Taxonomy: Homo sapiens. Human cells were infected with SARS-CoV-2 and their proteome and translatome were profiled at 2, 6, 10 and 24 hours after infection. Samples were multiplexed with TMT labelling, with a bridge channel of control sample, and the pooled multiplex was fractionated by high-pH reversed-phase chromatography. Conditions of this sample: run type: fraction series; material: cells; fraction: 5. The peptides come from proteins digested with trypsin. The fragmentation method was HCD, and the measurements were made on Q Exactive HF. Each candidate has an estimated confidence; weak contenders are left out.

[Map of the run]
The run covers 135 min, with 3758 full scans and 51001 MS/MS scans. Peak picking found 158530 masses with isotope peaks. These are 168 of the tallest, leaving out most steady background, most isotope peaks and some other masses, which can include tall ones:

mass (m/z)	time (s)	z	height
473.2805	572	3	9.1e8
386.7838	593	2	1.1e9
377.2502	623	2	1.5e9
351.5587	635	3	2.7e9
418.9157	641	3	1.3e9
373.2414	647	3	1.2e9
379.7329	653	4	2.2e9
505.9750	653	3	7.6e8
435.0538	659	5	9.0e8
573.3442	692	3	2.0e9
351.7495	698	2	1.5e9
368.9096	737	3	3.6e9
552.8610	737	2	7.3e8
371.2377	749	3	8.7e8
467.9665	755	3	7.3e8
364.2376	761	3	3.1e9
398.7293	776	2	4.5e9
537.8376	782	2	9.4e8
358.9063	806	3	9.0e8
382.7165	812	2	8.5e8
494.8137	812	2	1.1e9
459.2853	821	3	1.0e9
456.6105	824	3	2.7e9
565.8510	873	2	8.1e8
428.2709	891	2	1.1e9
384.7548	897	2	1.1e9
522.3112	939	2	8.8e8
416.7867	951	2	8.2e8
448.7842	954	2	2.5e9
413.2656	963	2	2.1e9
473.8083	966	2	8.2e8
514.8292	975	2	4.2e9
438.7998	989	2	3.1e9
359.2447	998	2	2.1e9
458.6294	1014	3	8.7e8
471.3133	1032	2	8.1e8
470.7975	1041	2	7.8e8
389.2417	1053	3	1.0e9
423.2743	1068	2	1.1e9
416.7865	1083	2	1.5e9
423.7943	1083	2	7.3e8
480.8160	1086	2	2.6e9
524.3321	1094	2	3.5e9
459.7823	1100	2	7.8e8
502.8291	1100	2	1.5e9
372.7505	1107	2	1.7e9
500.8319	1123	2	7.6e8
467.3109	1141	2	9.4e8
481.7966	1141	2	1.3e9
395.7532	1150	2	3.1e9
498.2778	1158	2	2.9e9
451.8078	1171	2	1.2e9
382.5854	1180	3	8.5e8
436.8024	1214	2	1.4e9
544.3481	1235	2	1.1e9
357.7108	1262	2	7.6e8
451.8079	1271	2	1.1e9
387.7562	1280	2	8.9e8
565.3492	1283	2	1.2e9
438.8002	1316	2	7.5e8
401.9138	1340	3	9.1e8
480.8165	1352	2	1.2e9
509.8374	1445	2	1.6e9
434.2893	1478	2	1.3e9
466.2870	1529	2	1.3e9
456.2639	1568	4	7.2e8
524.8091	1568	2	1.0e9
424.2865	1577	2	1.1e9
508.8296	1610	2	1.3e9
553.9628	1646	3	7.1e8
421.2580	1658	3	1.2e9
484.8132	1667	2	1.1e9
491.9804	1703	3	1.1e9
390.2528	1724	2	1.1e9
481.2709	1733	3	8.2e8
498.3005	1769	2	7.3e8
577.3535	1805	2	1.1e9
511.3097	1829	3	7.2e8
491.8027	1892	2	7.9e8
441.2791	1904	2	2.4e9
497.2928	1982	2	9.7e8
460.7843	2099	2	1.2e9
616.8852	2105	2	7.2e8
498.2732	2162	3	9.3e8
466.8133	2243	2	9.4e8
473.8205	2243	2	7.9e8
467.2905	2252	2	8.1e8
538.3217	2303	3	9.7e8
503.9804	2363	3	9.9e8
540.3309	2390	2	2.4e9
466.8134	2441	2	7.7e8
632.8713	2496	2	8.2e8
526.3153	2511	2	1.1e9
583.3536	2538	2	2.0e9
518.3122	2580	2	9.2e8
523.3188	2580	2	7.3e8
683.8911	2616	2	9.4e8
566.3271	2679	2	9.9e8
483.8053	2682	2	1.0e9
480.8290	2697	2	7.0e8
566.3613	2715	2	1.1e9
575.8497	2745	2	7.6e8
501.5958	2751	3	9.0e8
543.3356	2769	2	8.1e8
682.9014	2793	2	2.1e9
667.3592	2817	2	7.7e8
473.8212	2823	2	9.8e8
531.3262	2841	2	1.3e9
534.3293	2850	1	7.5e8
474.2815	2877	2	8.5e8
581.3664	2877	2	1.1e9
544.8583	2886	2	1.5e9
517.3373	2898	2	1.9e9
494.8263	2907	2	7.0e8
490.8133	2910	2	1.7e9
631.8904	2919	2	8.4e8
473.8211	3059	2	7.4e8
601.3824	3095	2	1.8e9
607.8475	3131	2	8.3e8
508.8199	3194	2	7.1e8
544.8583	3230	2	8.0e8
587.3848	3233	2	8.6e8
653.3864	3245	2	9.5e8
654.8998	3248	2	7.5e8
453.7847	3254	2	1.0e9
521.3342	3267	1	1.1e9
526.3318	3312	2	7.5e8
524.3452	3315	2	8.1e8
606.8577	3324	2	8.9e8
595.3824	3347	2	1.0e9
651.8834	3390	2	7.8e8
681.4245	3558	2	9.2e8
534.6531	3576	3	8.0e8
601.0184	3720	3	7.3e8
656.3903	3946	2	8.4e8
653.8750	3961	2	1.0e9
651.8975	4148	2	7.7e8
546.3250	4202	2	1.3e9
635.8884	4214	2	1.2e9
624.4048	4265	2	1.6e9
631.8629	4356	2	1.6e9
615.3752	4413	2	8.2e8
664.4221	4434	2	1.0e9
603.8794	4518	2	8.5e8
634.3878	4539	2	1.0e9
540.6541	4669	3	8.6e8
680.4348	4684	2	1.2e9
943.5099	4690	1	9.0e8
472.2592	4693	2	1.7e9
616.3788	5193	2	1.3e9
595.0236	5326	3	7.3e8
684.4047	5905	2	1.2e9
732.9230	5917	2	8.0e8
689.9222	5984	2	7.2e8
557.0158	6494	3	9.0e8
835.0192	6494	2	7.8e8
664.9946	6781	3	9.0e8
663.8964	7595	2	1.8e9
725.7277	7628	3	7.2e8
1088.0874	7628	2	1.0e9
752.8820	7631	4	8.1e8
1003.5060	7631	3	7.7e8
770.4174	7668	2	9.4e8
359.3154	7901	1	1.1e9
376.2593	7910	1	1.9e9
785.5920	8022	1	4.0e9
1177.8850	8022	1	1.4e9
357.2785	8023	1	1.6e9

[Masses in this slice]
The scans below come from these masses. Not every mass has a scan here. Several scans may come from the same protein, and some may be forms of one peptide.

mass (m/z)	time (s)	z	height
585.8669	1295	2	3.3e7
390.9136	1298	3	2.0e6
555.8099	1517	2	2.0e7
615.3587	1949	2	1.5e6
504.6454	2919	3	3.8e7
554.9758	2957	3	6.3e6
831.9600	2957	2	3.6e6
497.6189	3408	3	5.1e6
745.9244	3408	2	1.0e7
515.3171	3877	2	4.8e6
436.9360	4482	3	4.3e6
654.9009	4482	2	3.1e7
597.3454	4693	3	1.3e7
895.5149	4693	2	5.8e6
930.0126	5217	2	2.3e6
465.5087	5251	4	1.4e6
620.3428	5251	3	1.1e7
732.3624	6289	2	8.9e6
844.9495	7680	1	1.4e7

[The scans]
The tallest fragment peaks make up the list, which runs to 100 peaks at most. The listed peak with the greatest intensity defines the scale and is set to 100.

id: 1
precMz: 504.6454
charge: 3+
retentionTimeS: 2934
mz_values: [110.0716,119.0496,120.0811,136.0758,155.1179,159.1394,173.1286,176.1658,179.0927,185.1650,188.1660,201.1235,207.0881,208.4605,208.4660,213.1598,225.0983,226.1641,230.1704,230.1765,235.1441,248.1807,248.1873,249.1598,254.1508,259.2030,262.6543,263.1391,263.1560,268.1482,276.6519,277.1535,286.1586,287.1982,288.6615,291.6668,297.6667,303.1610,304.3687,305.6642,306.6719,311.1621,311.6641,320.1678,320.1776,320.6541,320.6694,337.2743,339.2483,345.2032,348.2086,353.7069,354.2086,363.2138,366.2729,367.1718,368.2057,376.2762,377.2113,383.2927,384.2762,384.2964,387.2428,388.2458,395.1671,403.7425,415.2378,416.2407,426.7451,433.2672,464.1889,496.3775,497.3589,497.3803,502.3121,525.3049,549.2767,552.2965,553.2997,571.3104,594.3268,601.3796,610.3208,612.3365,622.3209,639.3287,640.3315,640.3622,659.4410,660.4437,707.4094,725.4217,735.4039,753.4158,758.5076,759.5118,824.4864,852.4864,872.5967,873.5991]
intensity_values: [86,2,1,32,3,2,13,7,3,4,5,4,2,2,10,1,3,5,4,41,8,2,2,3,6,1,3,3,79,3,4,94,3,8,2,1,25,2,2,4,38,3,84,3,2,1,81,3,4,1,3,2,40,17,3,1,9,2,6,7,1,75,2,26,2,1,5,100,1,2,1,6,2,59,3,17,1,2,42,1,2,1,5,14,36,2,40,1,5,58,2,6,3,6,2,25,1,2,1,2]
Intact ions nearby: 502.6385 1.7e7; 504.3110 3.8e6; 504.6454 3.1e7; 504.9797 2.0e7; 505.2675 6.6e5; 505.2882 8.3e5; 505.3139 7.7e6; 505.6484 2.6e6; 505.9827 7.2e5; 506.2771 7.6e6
Proposed sequence: no peptide assigned

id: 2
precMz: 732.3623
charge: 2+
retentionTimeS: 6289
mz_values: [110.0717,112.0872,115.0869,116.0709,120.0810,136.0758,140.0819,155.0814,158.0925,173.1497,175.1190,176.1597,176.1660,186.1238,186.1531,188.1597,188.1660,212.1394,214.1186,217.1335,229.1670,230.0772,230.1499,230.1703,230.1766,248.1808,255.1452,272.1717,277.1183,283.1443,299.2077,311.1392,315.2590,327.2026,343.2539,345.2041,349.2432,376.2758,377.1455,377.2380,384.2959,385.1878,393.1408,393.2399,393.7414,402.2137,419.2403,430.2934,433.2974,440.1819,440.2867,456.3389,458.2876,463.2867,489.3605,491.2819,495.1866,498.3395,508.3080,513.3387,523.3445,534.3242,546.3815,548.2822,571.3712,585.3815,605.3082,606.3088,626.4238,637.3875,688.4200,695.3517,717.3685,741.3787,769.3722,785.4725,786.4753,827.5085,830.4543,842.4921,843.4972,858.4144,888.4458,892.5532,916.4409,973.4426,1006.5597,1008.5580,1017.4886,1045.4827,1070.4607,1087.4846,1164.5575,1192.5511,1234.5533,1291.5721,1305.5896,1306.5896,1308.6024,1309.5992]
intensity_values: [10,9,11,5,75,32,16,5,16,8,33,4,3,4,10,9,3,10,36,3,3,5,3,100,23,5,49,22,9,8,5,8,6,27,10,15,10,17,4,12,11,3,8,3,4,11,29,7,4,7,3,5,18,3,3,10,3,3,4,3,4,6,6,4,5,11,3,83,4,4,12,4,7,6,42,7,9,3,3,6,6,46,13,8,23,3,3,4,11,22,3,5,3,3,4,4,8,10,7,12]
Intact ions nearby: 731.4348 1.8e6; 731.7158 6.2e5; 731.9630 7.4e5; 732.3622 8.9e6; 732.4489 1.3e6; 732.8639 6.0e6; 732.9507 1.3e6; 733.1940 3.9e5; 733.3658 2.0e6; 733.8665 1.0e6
Proposed sequence: (+229.16)-FNDYFEFPR [very high]
From: Ubiquitin carboxyl-terminal hydrolase 9X (USP9X, Q93008) (or a close relative)
Interpreted peaks: 112.0872 -> imm R-NH3 | 120.0810 -> imm F | 136.0758 -> imm Y | 158.0925 -> y1-NH3 | 175.1190 -> y1 | 230.0772 -> internal ND | 230.1703 -> cleaved tag | 255.1452 -> y2-NH3 | 272.1717 -> y2 | 277.1183 -> internal FE | 283.1443 -> internal YF-CO | 311.1392 -> internal YF | 349.2432 -> a1 | 377.2380 -> b1 | 393.1408 -> internal NDY | 402.2137 -> y3-NH3 | 419.2403 -> y3 | 440.1819 -> internal YFE | 463.2867 -> a2 | 491.2819 -> b2 | 548.2822 -> y4 | 606.3088 -> b3 | 695.3517 -> y5 | 741.3787 -> a4 | 769.3722 -> b4 | 858.4144 -> y6 | 888.4458 -> a5 | 916.4409 -> b5 | 973.4426 -> y7 | 1017.4886 -> a6 | 1045.4827 -> b6 | 1070.4607 -> y8-NH3 | 1087.4846 -> y8 | 1164.5575 -> a7 | 1192.5511 -> b7
Further peaks fit a co-eluting peptide: (+229.16)-LIEIENFK(+229.16) [z=2] - 376.2758 -> y1 | 456.3389 -> b2 | 523.3445 -> y2 | 585.3815 -> b3 | 637.3875 -> y3 | 827.5085 -> b5 | 1008.5580 -> y6

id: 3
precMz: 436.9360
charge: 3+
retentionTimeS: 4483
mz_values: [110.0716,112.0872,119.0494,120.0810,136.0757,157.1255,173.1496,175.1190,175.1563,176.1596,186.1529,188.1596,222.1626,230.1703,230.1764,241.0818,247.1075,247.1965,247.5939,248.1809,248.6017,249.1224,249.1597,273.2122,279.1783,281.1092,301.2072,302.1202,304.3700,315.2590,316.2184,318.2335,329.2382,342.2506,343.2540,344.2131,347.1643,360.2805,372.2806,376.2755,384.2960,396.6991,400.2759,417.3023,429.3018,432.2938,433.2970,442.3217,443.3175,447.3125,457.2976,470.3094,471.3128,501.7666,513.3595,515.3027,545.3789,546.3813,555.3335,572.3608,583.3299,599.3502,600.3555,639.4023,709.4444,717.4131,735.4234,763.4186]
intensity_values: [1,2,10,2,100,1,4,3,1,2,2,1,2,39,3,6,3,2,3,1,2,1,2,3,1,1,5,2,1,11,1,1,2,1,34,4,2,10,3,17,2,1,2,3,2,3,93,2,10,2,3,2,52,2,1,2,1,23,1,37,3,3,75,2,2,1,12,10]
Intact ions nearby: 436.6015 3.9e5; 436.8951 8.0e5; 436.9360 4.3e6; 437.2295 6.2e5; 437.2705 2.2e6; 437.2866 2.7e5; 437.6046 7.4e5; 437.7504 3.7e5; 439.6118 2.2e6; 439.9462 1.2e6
Proposed sequence: (+229.16)-LQEYLGK(+229.16) [very high]
From: La-related protein 1 (LARP1, Q6PKG0)
Interpreted peaks: 136.0757 -> imm Y | 230.1703 -> cleaved tag | 315.2590 -> a1 | 343.2540 -> b1 | 376.2755 -> y1 | 433.2970 -> y2 | 443.3175 -> a2 | 471.3128 -> b2 | 546.3813 -> y3 | 572.3608 -> a3 | 583.3299 -> b3-NH3 | 600.3555 -> b3 | 709.4444 -> y4 | 735.4234 -> a4 | 763.4186 -> b4

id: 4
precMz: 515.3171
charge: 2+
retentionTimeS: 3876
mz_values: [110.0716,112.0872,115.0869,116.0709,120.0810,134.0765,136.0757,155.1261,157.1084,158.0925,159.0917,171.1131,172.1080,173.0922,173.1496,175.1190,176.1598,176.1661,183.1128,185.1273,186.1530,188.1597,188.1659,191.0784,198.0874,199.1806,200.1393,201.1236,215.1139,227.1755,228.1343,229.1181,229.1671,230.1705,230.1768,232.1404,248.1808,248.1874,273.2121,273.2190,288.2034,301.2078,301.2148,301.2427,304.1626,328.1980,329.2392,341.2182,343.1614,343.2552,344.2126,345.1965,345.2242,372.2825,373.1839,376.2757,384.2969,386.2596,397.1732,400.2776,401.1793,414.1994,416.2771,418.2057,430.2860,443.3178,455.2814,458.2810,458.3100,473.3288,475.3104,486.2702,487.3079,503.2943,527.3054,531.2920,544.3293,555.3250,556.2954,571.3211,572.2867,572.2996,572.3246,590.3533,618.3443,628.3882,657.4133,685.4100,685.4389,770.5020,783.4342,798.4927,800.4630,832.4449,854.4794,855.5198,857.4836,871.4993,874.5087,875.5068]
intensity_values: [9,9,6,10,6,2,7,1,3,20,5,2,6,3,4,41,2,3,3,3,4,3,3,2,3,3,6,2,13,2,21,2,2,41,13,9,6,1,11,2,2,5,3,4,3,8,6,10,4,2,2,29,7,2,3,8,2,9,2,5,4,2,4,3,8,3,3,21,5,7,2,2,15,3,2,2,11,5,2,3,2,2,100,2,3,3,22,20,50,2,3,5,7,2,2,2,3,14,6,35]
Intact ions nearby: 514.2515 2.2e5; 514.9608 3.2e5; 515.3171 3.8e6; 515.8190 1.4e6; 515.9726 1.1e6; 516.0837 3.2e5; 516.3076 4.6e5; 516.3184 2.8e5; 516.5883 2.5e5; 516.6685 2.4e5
Proposed sequence: (+229.16)-DLNILGR [very high]
From: CTD small phosphatase-like protein 2 (CTDSPL2, Q05D32)
Interpreted peaks: 112.0872 -> imm R-NH3 | 157.1084 -> y1-H2O | 158.0925 -> y1-NH3 | 171.1131 -> internal LG | 175.1190 -> y1 | 199.1806 -> internal IL-CO | 200.1393 -> internal LN-CO | 215.1139 -> y2-NH3 | 227.1755 -> internal IL | 228.1343 -> internal LN | 230.1705 -> cleaved tag | 232.1404 -> y2 | 328.1980 -> y3-NH3 | 341.2182 -> internal LNI | 345.1965 -> b1 | 345.2242 -> y3 | 430.2860 -> a2 | 458.2810 -> b2 | 458.3100 -> y4 | 544.3293 -> a3 | 555.3250 -> y5-NH3 | 572.3246 -> b3 | 657.4133 -> a4 | 685.4100 -> b4 | 685.4389 -> y6 | 770.5020 -> a5 | 798.4927 -> b5 | 855.5198 -> b6

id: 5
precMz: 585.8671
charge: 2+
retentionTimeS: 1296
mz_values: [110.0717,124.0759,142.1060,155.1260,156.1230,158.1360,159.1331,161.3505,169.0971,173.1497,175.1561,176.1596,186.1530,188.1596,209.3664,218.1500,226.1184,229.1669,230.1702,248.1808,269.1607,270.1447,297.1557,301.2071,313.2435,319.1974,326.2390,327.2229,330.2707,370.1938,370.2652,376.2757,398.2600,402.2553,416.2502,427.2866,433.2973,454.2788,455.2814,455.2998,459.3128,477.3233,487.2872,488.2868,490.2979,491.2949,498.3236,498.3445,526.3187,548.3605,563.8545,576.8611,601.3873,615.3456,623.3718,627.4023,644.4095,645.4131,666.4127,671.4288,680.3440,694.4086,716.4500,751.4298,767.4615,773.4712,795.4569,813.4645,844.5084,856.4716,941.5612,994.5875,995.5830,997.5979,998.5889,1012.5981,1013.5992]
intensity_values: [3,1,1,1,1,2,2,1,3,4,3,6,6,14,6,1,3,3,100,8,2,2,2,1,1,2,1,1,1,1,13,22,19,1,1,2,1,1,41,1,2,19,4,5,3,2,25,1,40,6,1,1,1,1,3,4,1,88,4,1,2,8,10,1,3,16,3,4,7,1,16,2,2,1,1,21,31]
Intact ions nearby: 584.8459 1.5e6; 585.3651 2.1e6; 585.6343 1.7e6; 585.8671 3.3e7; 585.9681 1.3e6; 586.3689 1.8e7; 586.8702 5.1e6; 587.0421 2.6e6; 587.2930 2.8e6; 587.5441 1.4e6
Proposed sequence: (+229.16)-PAGAPATK(+229.16) [high]; or (+229.16)-QAPAPTK(+229.16) [very low]
Another sequence also explains some of the peaks.
Interpreted peaks (best match): 169.0971 -> internal AP | 226.1184 -> internal GAP | 230.1702 -> cleaved tag | 270.1447 -> internal PAT | 297.1557 -> internal AGAP | 327.2229 -> b1 | 370.2652 -> a2 | 376.2757 -> y1 | 398.2600 -> b2 | 427.2866 -> a3 | 455.2814 -> b3 | 459.3128 -> y2-H2O | 477.3233 -> y2 | 498.3236 -> a4 | 526.3187 -> b4 | 548.3605 -> y3 | 576.8611 -> precursor-H2O++ | 623.3718 -> b5 | 627.4023 -> y4-H2O | 645.4131 -> y4 | 666.4127 -> a6 | 694.4086 -> b6 | 716.4500 -> y5 | 767.4615 -> a7 | 773.4712 -> y6 | 795.4569 -> b7 | 844.5084 -> y7

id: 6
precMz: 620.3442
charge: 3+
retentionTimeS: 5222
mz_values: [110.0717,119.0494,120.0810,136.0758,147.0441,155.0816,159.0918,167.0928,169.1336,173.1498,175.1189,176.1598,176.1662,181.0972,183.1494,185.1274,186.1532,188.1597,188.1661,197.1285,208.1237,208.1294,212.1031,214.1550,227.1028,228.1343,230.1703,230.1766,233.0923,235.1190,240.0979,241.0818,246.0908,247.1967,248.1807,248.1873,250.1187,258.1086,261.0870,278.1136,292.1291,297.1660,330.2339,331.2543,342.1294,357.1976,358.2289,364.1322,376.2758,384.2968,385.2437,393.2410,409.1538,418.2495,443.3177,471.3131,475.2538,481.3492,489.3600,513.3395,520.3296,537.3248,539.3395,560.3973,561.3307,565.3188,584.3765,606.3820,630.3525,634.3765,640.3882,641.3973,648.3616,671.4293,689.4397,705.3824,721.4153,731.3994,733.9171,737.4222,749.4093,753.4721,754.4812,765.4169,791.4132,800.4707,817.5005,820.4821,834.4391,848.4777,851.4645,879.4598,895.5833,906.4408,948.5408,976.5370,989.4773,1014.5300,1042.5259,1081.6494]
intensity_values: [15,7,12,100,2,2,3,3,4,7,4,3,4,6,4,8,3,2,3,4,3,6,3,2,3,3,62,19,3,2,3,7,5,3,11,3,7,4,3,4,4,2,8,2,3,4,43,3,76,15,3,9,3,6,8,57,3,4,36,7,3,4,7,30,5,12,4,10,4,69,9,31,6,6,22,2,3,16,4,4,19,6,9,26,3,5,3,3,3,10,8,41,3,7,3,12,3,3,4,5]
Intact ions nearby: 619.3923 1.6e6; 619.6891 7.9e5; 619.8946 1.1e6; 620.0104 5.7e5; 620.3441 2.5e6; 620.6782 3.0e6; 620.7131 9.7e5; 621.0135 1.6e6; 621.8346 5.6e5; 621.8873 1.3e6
Proposed sequence: (+229.16)-QLYMNYQEALK(+229.16) [very high]
From: Ras-associated and pleckstrin homology domains-containing protein 1 (RAPH1, Q70E73)
Interpreted peaks: 136.0758 -> imm Y | 185.1274 -> internal AL | 230.1703 -> cleaved tag | 240.0979 -> internal QE-H2O | 246.0908 -> internal MN | 250.1187 -> internal NY-CO | 258.1086 -> internal QE | 278.1136 -> internal NY | 292.1291 -> internal YQ | 330.2339 -> a1 | 358.2289 -> b1 | 376.2758 -> y1 | 409.1538 -> internal YMN | 443.3177 -> a2 | 471.3131 -> b2 | 489.3600 -> y2 | 560.3973 -> y3 | 606.3820 -> a3 | 634.3765 -> b3 | 671.4293 -> y4-H2O | 689.4397 -> y4 | 737.4222 -> a4 | 765.4169 -> b4 | 800.4707 -> y5-NH3 | 817.5005 -> y5 | 851.4645 -> a5 | 879.4598 -> b5 | 1014.5300 -> a6 | 1042.5259 -> b6

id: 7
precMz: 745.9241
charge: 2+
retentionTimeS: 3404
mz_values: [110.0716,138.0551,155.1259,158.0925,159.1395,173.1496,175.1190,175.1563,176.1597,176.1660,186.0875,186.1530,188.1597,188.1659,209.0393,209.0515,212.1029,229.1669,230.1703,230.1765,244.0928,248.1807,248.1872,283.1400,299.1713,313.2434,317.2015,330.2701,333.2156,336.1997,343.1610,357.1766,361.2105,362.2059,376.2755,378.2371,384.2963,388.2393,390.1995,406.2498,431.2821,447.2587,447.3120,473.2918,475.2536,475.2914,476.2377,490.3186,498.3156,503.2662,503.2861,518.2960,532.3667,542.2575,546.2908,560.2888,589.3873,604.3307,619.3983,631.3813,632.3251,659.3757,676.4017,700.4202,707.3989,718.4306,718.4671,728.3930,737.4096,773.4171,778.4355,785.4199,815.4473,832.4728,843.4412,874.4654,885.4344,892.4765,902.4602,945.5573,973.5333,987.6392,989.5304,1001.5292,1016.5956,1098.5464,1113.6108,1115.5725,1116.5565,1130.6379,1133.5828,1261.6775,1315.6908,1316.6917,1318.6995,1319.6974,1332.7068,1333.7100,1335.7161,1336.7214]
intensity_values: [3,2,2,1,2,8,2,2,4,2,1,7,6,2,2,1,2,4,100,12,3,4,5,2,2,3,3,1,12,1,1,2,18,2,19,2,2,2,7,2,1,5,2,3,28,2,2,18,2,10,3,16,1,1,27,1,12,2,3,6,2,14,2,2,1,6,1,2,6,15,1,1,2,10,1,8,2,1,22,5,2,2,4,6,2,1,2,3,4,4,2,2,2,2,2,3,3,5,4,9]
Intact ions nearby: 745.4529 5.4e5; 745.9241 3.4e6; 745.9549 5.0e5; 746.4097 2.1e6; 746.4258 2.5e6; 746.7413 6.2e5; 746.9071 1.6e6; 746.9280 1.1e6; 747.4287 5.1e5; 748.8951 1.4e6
Proposed sequence: (+229.16)-MNALNEVNK(+229.16) [very high]
From: Ubiquitin carboxyl-terminal hydrolase 9X (USP9X, Q93008)
Interpreted peaks: 158.0925 -> internal NA-CO | 186.0875 -> internal NA | 230.1703 -> cleaved tag | 244.0928 -> internal NE | 299.1713 -> internal NAL | 333.2156 -> a1 | 343.1610 -> internal NEV | 357.1766 -> internal LNE | 361.2105 -> b1 | 376.2755 -> y1 | 447.2587 -> a2 | 473.2918 -> y2-NH3 | 475.2536 -> b2 | 490.3186 -> y2 | 518.2960 -> a3 | 546.2908 -> b3 | 589.3873 -> y3 | 631.3813 -> a4 | 659.3757 -> b4 | 700.4202 -> y4-H2O | 718.4306 -> y4 | 737.4096 -> precursor-NH3++ | 773.4171 -> b5 | 815.4473 -> y5-NH3 | 832.4728 -> y5 | 874.4654 -> a6 | 885.4344 -> b6-NH3 | 902.4602 -> b6 | 945.5573 -> y6 | 973.5333 -> a7 | 1001.5292 -> b7 | 1016.5956 -> y7 | 1098.5464 -> b8-NH3 | 1113.6108 -> y8-NH3 | 1115.5725 -> b8 | 1130.6379 -> y8

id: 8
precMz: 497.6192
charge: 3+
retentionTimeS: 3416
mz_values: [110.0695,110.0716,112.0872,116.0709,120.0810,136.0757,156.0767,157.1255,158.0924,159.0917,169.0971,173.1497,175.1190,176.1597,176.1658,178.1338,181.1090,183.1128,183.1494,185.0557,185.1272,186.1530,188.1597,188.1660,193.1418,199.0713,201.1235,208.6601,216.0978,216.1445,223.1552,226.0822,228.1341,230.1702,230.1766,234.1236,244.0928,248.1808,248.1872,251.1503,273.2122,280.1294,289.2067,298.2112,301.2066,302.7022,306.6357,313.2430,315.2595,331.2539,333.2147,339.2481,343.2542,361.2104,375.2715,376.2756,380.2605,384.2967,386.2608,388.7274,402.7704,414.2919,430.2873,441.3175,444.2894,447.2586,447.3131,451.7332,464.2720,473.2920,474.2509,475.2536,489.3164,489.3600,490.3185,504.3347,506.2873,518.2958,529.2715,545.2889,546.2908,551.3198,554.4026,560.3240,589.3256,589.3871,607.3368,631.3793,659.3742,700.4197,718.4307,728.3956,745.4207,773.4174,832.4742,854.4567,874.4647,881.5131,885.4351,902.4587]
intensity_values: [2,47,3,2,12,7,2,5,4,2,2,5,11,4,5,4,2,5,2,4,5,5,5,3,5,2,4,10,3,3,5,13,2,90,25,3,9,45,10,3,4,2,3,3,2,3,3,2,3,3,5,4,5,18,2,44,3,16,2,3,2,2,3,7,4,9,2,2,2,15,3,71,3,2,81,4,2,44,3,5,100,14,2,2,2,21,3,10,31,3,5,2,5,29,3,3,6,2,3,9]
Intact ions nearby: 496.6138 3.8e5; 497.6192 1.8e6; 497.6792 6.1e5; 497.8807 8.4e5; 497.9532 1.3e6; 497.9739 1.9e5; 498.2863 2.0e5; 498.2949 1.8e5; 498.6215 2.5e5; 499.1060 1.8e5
The same neutral mass as scan 7, in a different charge state and at about the same time. The peaks in common include that scan's b4, b5, b6, y1, y2, y3, y4 and y5.
Proposed sequence: (+229.16)-MNALNEVNK(+229.16) [very high]
From: Ubiquitin carboxyl-terminal hydrolase 9X (USP9X, Q93008)
Interpreted peaks: 185.1272 -> internal AL | 216.0978 -> internal NE-CO | 226.0822 -> internal NE-H2O | 228.1341 -> internal LN | 230.1702 -> cleaved tag | 244.0928 -> internal NE | 333.2147 -> a1 | 361.2104 -> b1 | 376.2756 -> y1 | 447.2586 -> a2 | 464.2720 -> y6-H2O++ | 473.2920 -> y2-NH3 | 475.2536 -> b2 | 490.3185 -> y2 | 518.2958 -> a3 | 546.2908 -> b3 | 589.3871 -> y3 | 631.3793 -> a4 | 659.3742 -> b4 | 700.4197 -> y4-H2O | 718.4307 -> y4 | 745.4207 -> a5 | 773.4174 -> b5 | 832.4742 -> y5 | 874.4647 -> a6 | 885.4351 -> b6-NH3 | 902.4587 -> b6

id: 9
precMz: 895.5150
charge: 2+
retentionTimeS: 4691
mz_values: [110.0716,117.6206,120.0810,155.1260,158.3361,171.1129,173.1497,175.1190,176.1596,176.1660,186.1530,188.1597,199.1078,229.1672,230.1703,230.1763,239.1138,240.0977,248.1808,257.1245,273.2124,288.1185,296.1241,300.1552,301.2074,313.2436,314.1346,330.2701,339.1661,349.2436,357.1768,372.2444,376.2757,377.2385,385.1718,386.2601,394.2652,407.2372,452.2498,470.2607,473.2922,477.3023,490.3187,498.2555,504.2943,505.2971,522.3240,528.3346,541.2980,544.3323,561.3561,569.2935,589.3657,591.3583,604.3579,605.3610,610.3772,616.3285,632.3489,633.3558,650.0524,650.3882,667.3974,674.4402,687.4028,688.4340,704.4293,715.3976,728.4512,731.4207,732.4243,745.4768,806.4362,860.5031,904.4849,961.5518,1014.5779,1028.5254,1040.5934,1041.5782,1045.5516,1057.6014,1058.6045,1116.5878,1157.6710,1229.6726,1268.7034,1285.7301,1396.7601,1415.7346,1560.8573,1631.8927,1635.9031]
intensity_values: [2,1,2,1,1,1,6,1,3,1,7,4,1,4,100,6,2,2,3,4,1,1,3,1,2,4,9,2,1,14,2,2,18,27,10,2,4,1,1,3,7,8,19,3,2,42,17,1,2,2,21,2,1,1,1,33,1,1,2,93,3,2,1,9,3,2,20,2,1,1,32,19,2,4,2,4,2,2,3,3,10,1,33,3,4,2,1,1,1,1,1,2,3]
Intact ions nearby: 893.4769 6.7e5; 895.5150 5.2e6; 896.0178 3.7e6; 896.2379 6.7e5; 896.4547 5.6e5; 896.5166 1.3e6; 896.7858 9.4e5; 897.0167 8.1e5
Proposed sequence: (+229.16)-FQQVPTDALANK(+229.16) [very high]
From: La-related protein 1 (LARP1, Q6PKG0)
Interpreted peaks: 120.0810 -> imm F | 171.1129 -> internal PT-CO | 199.1078 -> internal PT | 230.1703 -> cleaved tag | 257.1245 -> internal QQ | 288.1185 -> internal TDA | 296.1241 -> internal PTD-H2O | 300.1552 -> internal DAL | 314.1346 -> internal PTD | 349.2436 -> a1 | 376.2757 -> y1 | 377.2385 -> b1 | 385.1718 -> internal PTDA | 473.2922 -> y2-NH3 | 477.3023 -> a2 | 490.3187 -> y2 | 498.2555 -> internal PTDAL | 505.2971 -> b2 | 544.3323 -> y3-NH3 | 561.3561 -> y3 | 569.2935 -> internal PTDALA | 605.3610 -> a3 | 616.3285 -> b3-NH3 | 633.3558 -> b3 | 674.4402 -> y4 | 704.4293 -> a4 | 715.3976 -> b4-NH3 | 728.4512 -> y5-NH3 | 732.4243 -> b4 | 745.4768 -> y5 | 860.5031 -> y6 | 961.5518 -> y7 | 1028.5254 -> b7-NH3 | 1040.5934 -> y8-H2O | 1041.5782 -> y8-NH3 | 1045.5516 -> b7 | 1058.6045 -> y8 | 1116.5878 -> b8 | 1157.6710 -> y9 | 1229.6726 -> b9 | 1268.7034 -> y10-NH3 | 1285.7301 -> y10

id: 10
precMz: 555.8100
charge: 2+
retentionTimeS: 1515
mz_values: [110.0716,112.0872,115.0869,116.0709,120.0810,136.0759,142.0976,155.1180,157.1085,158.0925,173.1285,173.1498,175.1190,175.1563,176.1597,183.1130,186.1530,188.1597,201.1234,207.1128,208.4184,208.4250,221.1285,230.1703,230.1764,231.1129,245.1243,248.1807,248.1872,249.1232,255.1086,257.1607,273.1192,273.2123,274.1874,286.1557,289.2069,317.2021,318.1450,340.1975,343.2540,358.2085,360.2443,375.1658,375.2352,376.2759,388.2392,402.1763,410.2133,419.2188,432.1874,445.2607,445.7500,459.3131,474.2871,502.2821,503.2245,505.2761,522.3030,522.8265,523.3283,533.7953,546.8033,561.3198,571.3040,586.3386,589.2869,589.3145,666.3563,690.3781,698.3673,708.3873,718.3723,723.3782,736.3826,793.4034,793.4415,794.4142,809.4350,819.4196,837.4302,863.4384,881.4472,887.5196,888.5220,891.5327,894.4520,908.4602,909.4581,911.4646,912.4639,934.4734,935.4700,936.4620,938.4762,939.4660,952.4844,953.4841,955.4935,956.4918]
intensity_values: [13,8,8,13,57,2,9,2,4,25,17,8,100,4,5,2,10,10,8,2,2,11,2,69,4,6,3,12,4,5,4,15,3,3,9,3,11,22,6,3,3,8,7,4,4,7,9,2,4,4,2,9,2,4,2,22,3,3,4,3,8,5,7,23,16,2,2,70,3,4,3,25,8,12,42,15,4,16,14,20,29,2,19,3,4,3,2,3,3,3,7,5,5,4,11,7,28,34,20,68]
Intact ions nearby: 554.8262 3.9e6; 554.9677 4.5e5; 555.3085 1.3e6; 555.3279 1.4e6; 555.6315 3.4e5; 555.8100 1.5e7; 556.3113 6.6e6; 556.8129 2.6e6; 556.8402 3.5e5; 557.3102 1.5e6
Proposed sequence: (+229.16)-SQGSVTFR [high]
From: Zinc finger protein 140 (ZNF140, P52738)
Interpreted peaks: 112.0872 -> imm R-NH3 | 120.0810 -> imm F | 157.1085 -> y1-H2O | 158.0925 -> y1-NH3 | 175.1190 -> y1 | 230.1703 -> cleaved tag | 255.1086 -> internal QGS-H2O | 273.1192 -> internal QGS | 289.2069 -> a1 | 317.2021 -> b1 | 445.2607 -> b2 | 474.2871 -> a3 | 502.2821 -> b3 | 505.2761 -> y4-NH3 | 522.3030 -> y4 | 546.8033 -> precursor-H2O++ | 561.3198 -> a4 | 571.3040 -> b4-H2O | 589.3145 -> b4 | 666.3563 -> y6 | 794.4142 -> y7

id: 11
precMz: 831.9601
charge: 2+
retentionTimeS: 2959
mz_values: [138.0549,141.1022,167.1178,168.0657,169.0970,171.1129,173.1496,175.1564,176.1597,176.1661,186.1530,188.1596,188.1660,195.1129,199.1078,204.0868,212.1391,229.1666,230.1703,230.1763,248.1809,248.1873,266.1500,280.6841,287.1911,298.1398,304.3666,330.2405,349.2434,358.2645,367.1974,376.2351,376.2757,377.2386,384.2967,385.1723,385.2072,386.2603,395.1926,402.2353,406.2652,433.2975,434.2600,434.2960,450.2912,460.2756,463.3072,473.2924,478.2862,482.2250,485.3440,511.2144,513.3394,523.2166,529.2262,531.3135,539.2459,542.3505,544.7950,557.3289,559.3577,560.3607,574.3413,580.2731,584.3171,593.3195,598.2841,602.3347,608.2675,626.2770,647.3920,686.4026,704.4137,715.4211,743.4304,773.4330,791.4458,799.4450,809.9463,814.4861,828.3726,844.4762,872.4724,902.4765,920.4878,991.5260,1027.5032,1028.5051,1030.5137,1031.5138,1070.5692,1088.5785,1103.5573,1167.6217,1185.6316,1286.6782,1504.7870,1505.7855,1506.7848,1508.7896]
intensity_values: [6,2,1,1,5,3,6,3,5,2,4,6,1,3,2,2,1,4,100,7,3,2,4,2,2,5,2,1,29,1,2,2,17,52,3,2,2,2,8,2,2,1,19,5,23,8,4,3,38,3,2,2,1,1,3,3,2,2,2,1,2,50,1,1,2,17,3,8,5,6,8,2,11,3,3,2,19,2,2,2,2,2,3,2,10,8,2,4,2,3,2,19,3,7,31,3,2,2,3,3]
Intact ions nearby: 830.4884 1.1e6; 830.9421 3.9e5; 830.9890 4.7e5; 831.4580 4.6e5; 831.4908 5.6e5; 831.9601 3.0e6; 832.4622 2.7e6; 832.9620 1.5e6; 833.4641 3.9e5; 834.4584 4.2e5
Proposed sequence: (+229.16)-FTPPAESGSPSK(+229.16) [very high]
From: Ras-associated and pleckstrin homology domains-containing protein 1 (RAPH1, Q70E73)
Interpreted peaks: 141.1022 -> internal PA-CO | 167.1178 -> internal PP-CO | 169.0970 -> internal PA | 171.1129 -> internal TP-CO | 195.1129 -> internal PP | 199.1078 -> internal TP | 230.1703 -> cleaved tag | 266.1500 -> internal PPA | 298.1398 -> internal PAE | 349.2434 -> a1 | 358.2645 -> y1-H2O | 367.1974 -> internal TPPA | 376.2757 -> y1 | 377.2386 -> b1 | 385.1723 -> internal PAES | 395.1926 -> internal PPAE | 450.2912 -> a2 | 460.2756 -> b2-H2O | 463.3072 -> y2 | 478.2862 -> b2 | 482.2250 -> internal PPAES | 529.2262 -> internal PAESGS | 539.2459 -> internal PPAESG | 542.3505 -> y3-H2O | 544.7950 -> y9++ | 557.3289 -> b3-H2O | 560.3607 -> y3 | 584.3171 -> y10-H2O++ | 593.3195 -> y10++ | 647.3920 -> y4 | 686.4026 -> y5-H2O | 704.4137 -> y5 | 743.4304 -> b5 | 773.4330 -> y6-H2O | 791.4458 -> y6 | 844.4762 -> a6 | 872.4724 -> b6 | 902.4765 -> y7-H2O | 920.4878 -> y7 | 991.5260 -> y8 | 1070.5692 -> y9-H2O | 1088.5785 -> y9 | 1103.5573 -> b9 | 1167.6217 -> y10-H2O | 1185.6316 -> y10 | 1286.6782 -> y11

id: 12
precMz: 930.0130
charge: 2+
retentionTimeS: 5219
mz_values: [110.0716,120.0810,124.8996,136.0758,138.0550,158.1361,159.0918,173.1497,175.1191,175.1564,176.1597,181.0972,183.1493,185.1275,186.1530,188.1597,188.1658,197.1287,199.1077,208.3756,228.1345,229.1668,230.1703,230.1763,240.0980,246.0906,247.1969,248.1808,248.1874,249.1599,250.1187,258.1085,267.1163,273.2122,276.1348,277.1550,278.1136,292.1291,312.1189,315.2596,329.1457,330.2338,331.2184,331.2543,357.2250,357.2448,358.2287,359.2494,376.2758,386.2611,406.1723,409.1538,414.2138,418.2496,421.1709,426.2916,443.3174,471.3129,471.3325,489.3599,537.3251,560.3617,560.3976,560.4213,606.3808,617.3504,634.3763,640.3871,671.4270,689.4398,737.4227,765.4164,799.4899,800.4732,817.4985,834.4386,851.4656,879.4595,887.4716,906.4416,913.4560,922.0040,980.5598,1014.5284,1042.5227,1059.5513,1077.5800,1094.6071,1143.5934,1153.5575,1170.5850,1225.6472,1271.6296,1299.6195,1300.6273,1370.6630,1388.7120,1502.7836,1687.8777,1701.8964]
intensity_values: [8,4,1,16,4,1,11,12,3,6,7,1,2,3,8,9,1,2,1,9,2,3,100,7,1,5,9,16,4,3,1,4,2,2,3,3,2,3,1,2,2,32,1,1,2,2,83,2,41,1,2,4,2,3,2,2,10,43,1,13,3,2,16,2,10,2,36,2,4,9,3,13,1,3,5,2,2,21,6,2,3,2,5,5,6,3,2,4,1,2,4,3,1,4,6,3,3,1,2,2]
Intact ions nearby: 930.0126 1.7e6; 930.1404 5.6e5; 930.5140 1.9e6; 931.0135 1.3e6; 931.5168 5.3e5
Same neutral mass as scan 6, in a different charge state and at about the same time. Recurring here: that scan's b4, b5, b6, y1, y2, y3, y4 and y5.
Proposed sequence: (+229.16)-QLYMNYQEALK(+229.16) [very high]
From: Ras-associated and pleckstrin homology domains-containing protein 1 (RAPH1, Q70E73)
Interpreted peaks: 136.0758 -> imm Y | 185.1275 -> internal AL | 230.1703 -> cleaved tag | 240.0980 -> internal QE-H2O | 246.0906 -> internal MN | 249.1599 -> internal LY-CO | 250.1187 -> internal NY-CO | 258.1085 -> internal QE | 277.1550 -> internal LY | 278.1136 -> internal NY | 292.1291 -> internal YQ | 329.1457 -> internal QEA | 330.2338 -> a1 | 358.2287 -> b1 | 359.2494 -> y1-NH3 | 376.2758 -> y1 | 406.1723 -> internal NYQ | 409.1538 -> internal YMN | 421.1709 -> internal YQE | 443.3174 -> a2 | 471.3129 -> b2 | 489.3599 -> y2 | 560.3976 -> y3 | 606.3808 -> a3 | 617.3504 -> b3-NH3 | 634.3763 -> b3 | 671.4270 -> y4-H2O | 689.4398 -> y4 | 737.4227 -> a4 | 765.4164 -> b4 | 799.4899 -> y5-H2O | 800.4732 -> y5-NH3 | 817.4985 -> y5 | 851.4656 -> a5 | 879.4595 -> b5 | 980.5598 -> y6 | 1014.5284 -> a6 | 1042.5227 -> b6 | 1077.5800 -> y7-NH3 | 1094.6071 -> y7 | 1153.5575 -> b7-NH3 | 1170.5850 -> b7 | 1225.6472 -> y8 | 1271.6296 -> a8 | 1299.6195 -> b8 | 1300.6273 -> b8 iso1 | 1370.6630 -> b9 | 1388.7120 -> y9

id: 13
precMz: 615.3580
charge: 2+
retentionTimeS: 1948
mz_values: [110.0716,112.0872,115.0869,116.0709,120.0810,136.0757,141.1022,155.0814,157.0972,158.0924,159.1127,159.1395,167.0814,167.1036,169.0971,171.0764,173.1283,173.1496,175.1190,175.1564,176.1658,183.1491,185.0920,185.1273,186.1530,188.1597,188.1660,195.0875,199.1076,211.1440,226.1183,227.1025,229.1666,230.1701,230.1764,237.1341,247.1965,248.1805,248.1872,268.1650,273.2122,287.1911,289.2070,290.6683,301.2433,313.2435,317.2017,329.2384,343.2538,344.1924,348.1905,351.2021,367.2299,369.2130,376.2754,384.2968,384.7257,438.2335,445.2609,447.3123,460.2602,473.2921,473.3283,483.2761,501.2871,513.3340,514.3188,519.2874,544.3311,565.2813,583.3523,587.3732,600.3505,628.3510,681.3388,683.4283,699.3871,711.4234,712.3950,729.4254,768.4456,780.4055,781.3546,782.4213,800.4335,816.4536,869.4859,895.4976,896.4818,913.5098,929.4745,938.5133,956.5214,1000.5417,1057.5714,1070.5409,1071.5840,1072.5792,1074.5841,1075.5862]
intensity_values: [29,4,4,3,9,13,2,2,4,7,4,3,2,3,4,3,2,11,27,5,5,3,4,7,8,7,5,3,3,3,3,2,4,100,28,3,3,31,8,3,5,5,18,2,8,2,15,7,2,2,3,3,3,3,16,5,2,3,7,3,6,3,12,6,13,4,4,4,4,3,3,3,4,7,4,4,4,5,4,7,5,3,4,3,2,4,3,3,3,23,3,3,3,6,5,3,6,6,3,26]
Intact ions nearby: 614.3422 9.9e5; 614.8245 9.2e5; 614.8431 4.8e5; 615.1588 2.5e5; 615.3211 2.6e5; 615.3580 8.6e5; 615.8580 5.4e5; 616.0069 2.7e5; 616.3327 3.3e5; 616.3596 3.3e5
Proposed sequence: (+229.16)-SPSPLGTSVR [very high]
From: Pleckstrin homology-like domain family B member 2 (PHLDB2, Q86SQ0)
Interpreted peaks: 112.0872 -> imm R-NH3 | 158.0924 -> y1-NH3 | 175.1190 -> y1 | 230.1701 -> cleaved tag | 268.1650 -> internal PLG | 289.2070 -> a1 | 317.2017 -> b1 | 344.1924 -> y3-NH3 | 369.2130 -> internal PLGT | 473.2921 -> a3 | 483.2761 -> b3-H2O | 501.2871 -> b3 | 519.2874 -> y5 | 683.4283 -> a5 | 711.4234 -> b5 | 712.3950 -> y7-NH3 | 729.4254 -> y7 | 768.4456 -> b6 | 816.4536 -> y8 | 869.4859 -> b7 | 895.4976 -> y9-H2O | 896.4818 -> y9-NH3 | 913.5098 -> y9 | 938.5133 -> b8-H2O | 956.5214 -> b8

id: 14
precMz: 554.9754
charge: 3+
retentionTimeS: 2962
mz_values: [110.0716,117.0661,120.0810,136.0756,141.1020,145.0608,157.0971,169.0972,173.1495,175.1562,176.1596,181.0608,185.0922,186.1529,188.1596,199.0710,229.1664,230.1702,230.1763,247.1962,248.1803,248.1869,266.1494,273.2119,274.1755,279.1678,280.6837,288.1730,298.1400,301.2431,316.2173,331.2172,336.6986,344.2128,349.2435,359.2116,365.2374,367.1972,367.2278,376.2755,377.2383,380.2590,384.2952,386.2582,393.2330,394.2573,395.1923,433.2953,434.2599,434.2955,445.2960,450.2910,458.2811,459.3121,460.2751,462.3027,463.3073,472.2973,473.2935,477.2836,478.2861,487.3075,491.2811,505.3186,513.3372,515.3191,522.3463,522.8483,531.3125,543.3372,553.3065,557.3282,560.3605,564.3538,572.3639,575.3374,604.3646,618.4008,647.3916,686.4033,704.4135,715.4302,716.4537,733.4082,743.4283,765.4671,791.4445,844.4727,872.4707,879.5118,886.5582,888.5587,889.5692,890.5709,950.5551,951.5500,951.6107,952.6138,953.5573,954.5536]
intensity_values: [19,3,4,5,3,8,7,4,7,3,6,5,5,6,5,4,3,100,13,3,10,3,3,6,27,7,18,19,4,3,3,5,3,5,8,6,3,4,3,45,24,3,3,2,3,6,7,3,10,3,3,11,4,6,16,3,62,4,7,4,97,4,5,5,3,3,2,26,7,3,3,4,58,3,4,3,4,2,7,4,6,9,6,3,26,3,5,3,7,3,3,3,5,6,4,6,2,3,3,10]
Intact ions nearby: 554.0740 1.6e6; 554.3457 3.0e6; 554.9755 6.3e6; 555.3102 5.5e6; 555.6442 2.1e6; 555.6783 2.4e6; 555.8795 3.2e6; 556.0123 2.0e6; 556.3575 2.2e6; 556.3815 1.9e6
The same neutral mass as scan 11, at another charge and at about the same time. Recurring here: scan 11's b5, b6, y1, y2, y3, y4, y5 and y6.
Proposed sequence: (+229.16)-FTPPAESGSPSK(+229.16) [very high]
From: Ras-associated and pleckstrin homology domains-containing protein 1 (RAPH1, Q70E73)
Interpreted peaks: 117.0661 -> internal SG-CO | 120.0810 -> imm F | 141.1020 -> internal PA-CO | 145.0608 -> internal SG | 157.0971 -> internal SP-CO | 169.0972 -> internal PA | 185.0922 -> internal SP | 230.1702 -> cleaved tag | 266.1494 -> internal PPA | 280.6837 -> y3++ | 298.1400 -> internal PAE | 349.2435 -> a1 | 367.1972 -> internal TPPA | 376.2755 -> y1 | 377.2383 -> b1 | 395.1923 -> internal PPAE | 445.2960 -> y2-H2O | 450.2910 -> a2 | 460.2751 -> b2-H2O | 463.3073 -> y2 | 478.2861 -> b2 | 543.3372 -> y3-NH3 | 557.3282 -> b3-H2O | 560.3605 -> y3 | 575.3374 -> b3 | 647.3916 -> y4 | 686.4033 -> y5-H2O | 704.4135 -> y5 | 715.4302 -> a5 | 743.4283 -> b5 | 791.4445 -> y6 | 844.4727 -> a6 | 872.4707 -> b6

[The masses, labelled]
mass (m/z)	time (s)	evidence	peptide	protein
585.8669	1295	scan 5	(+229.16)-PAGAPATK(+229.16)	-
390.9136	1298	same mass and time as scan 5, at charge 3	(+229.16)-PAGAPATK(+229.16)	-
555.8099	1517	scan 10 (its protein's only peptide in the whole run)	(+229.16)-SQGSVTFR	ZNF140 (rests on one peptide)
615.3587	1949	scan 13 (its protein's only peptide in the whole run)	(+229.16)-SPSPLGTSVR	PHLDB2 (rests on one peptide)
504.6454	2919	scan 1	unknown	-
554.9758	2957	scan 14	(+229.16)-FTPPAESGSPSK(+229.16)	RAPH1
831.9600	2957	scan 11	(+229.16)-FTPPAESGSPSK(+229.16)	RAPH1
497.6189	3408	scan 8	(+229.16)-MNALNEVNK(+229.16)	USP9X
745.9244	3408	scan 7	(+229.16)-MNALNEVNK(+229.16)	USP9X
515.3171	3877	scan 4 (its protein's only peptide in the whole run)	(+229.16)-DLNILGR	CTDSPL2 (rests on one peptide)
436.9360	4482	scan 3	(+229.16)-LQEYLGK(+229.16)	LARP1
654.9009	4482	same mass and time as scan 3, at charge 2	(+229.16)-LQEYLGK(+229.16)	LARP1
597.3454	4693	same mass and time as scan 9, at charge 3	(+229.16)-FQQVPTDALANK(+229.16)	LARP1
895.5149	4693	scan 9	(+229.16)-FQQVPTDALANK(+229.16)	LARP1
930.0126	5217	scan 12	(+229.16)-QLYMNYQEALK(+229.16)	RAPH1
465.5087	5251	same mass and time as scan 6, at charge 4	(+229.16)-QLYMNYQEALK(+229.16)	RAPH1
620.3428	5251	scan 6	(+229.16)-QLYMNYQEALK(+229.16)	RAPH1
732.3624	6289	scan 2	(+229.16)-FNDYFEFPR	USP9X (or a close relative)
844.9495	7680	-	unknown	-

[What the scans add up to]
- Scans 2, 7 and 8: 2 peptides of Ubiquitin carboxyl-terminal hydrolase 9X (USP9X, Q93008). These scans cover residues 352-360 and 1812-1820 of its 2554 residues. 1 of the peptides could also come from a close relative.
- Scans 3 and 9: 2 peptides of La-related protein 1 (LARP1, Q6PKG0). These scans cover residues 742-753 and 1011-1017 of its 1096 residues.
- Scans 6, 11, 12 and 14: 2 peptides of Ras-associated and pleckstrin homology domains-containing protein 1 (RAPH1, Q70E73). These scans cover residues 508-518 and 1004-1015 of its 1250 residues.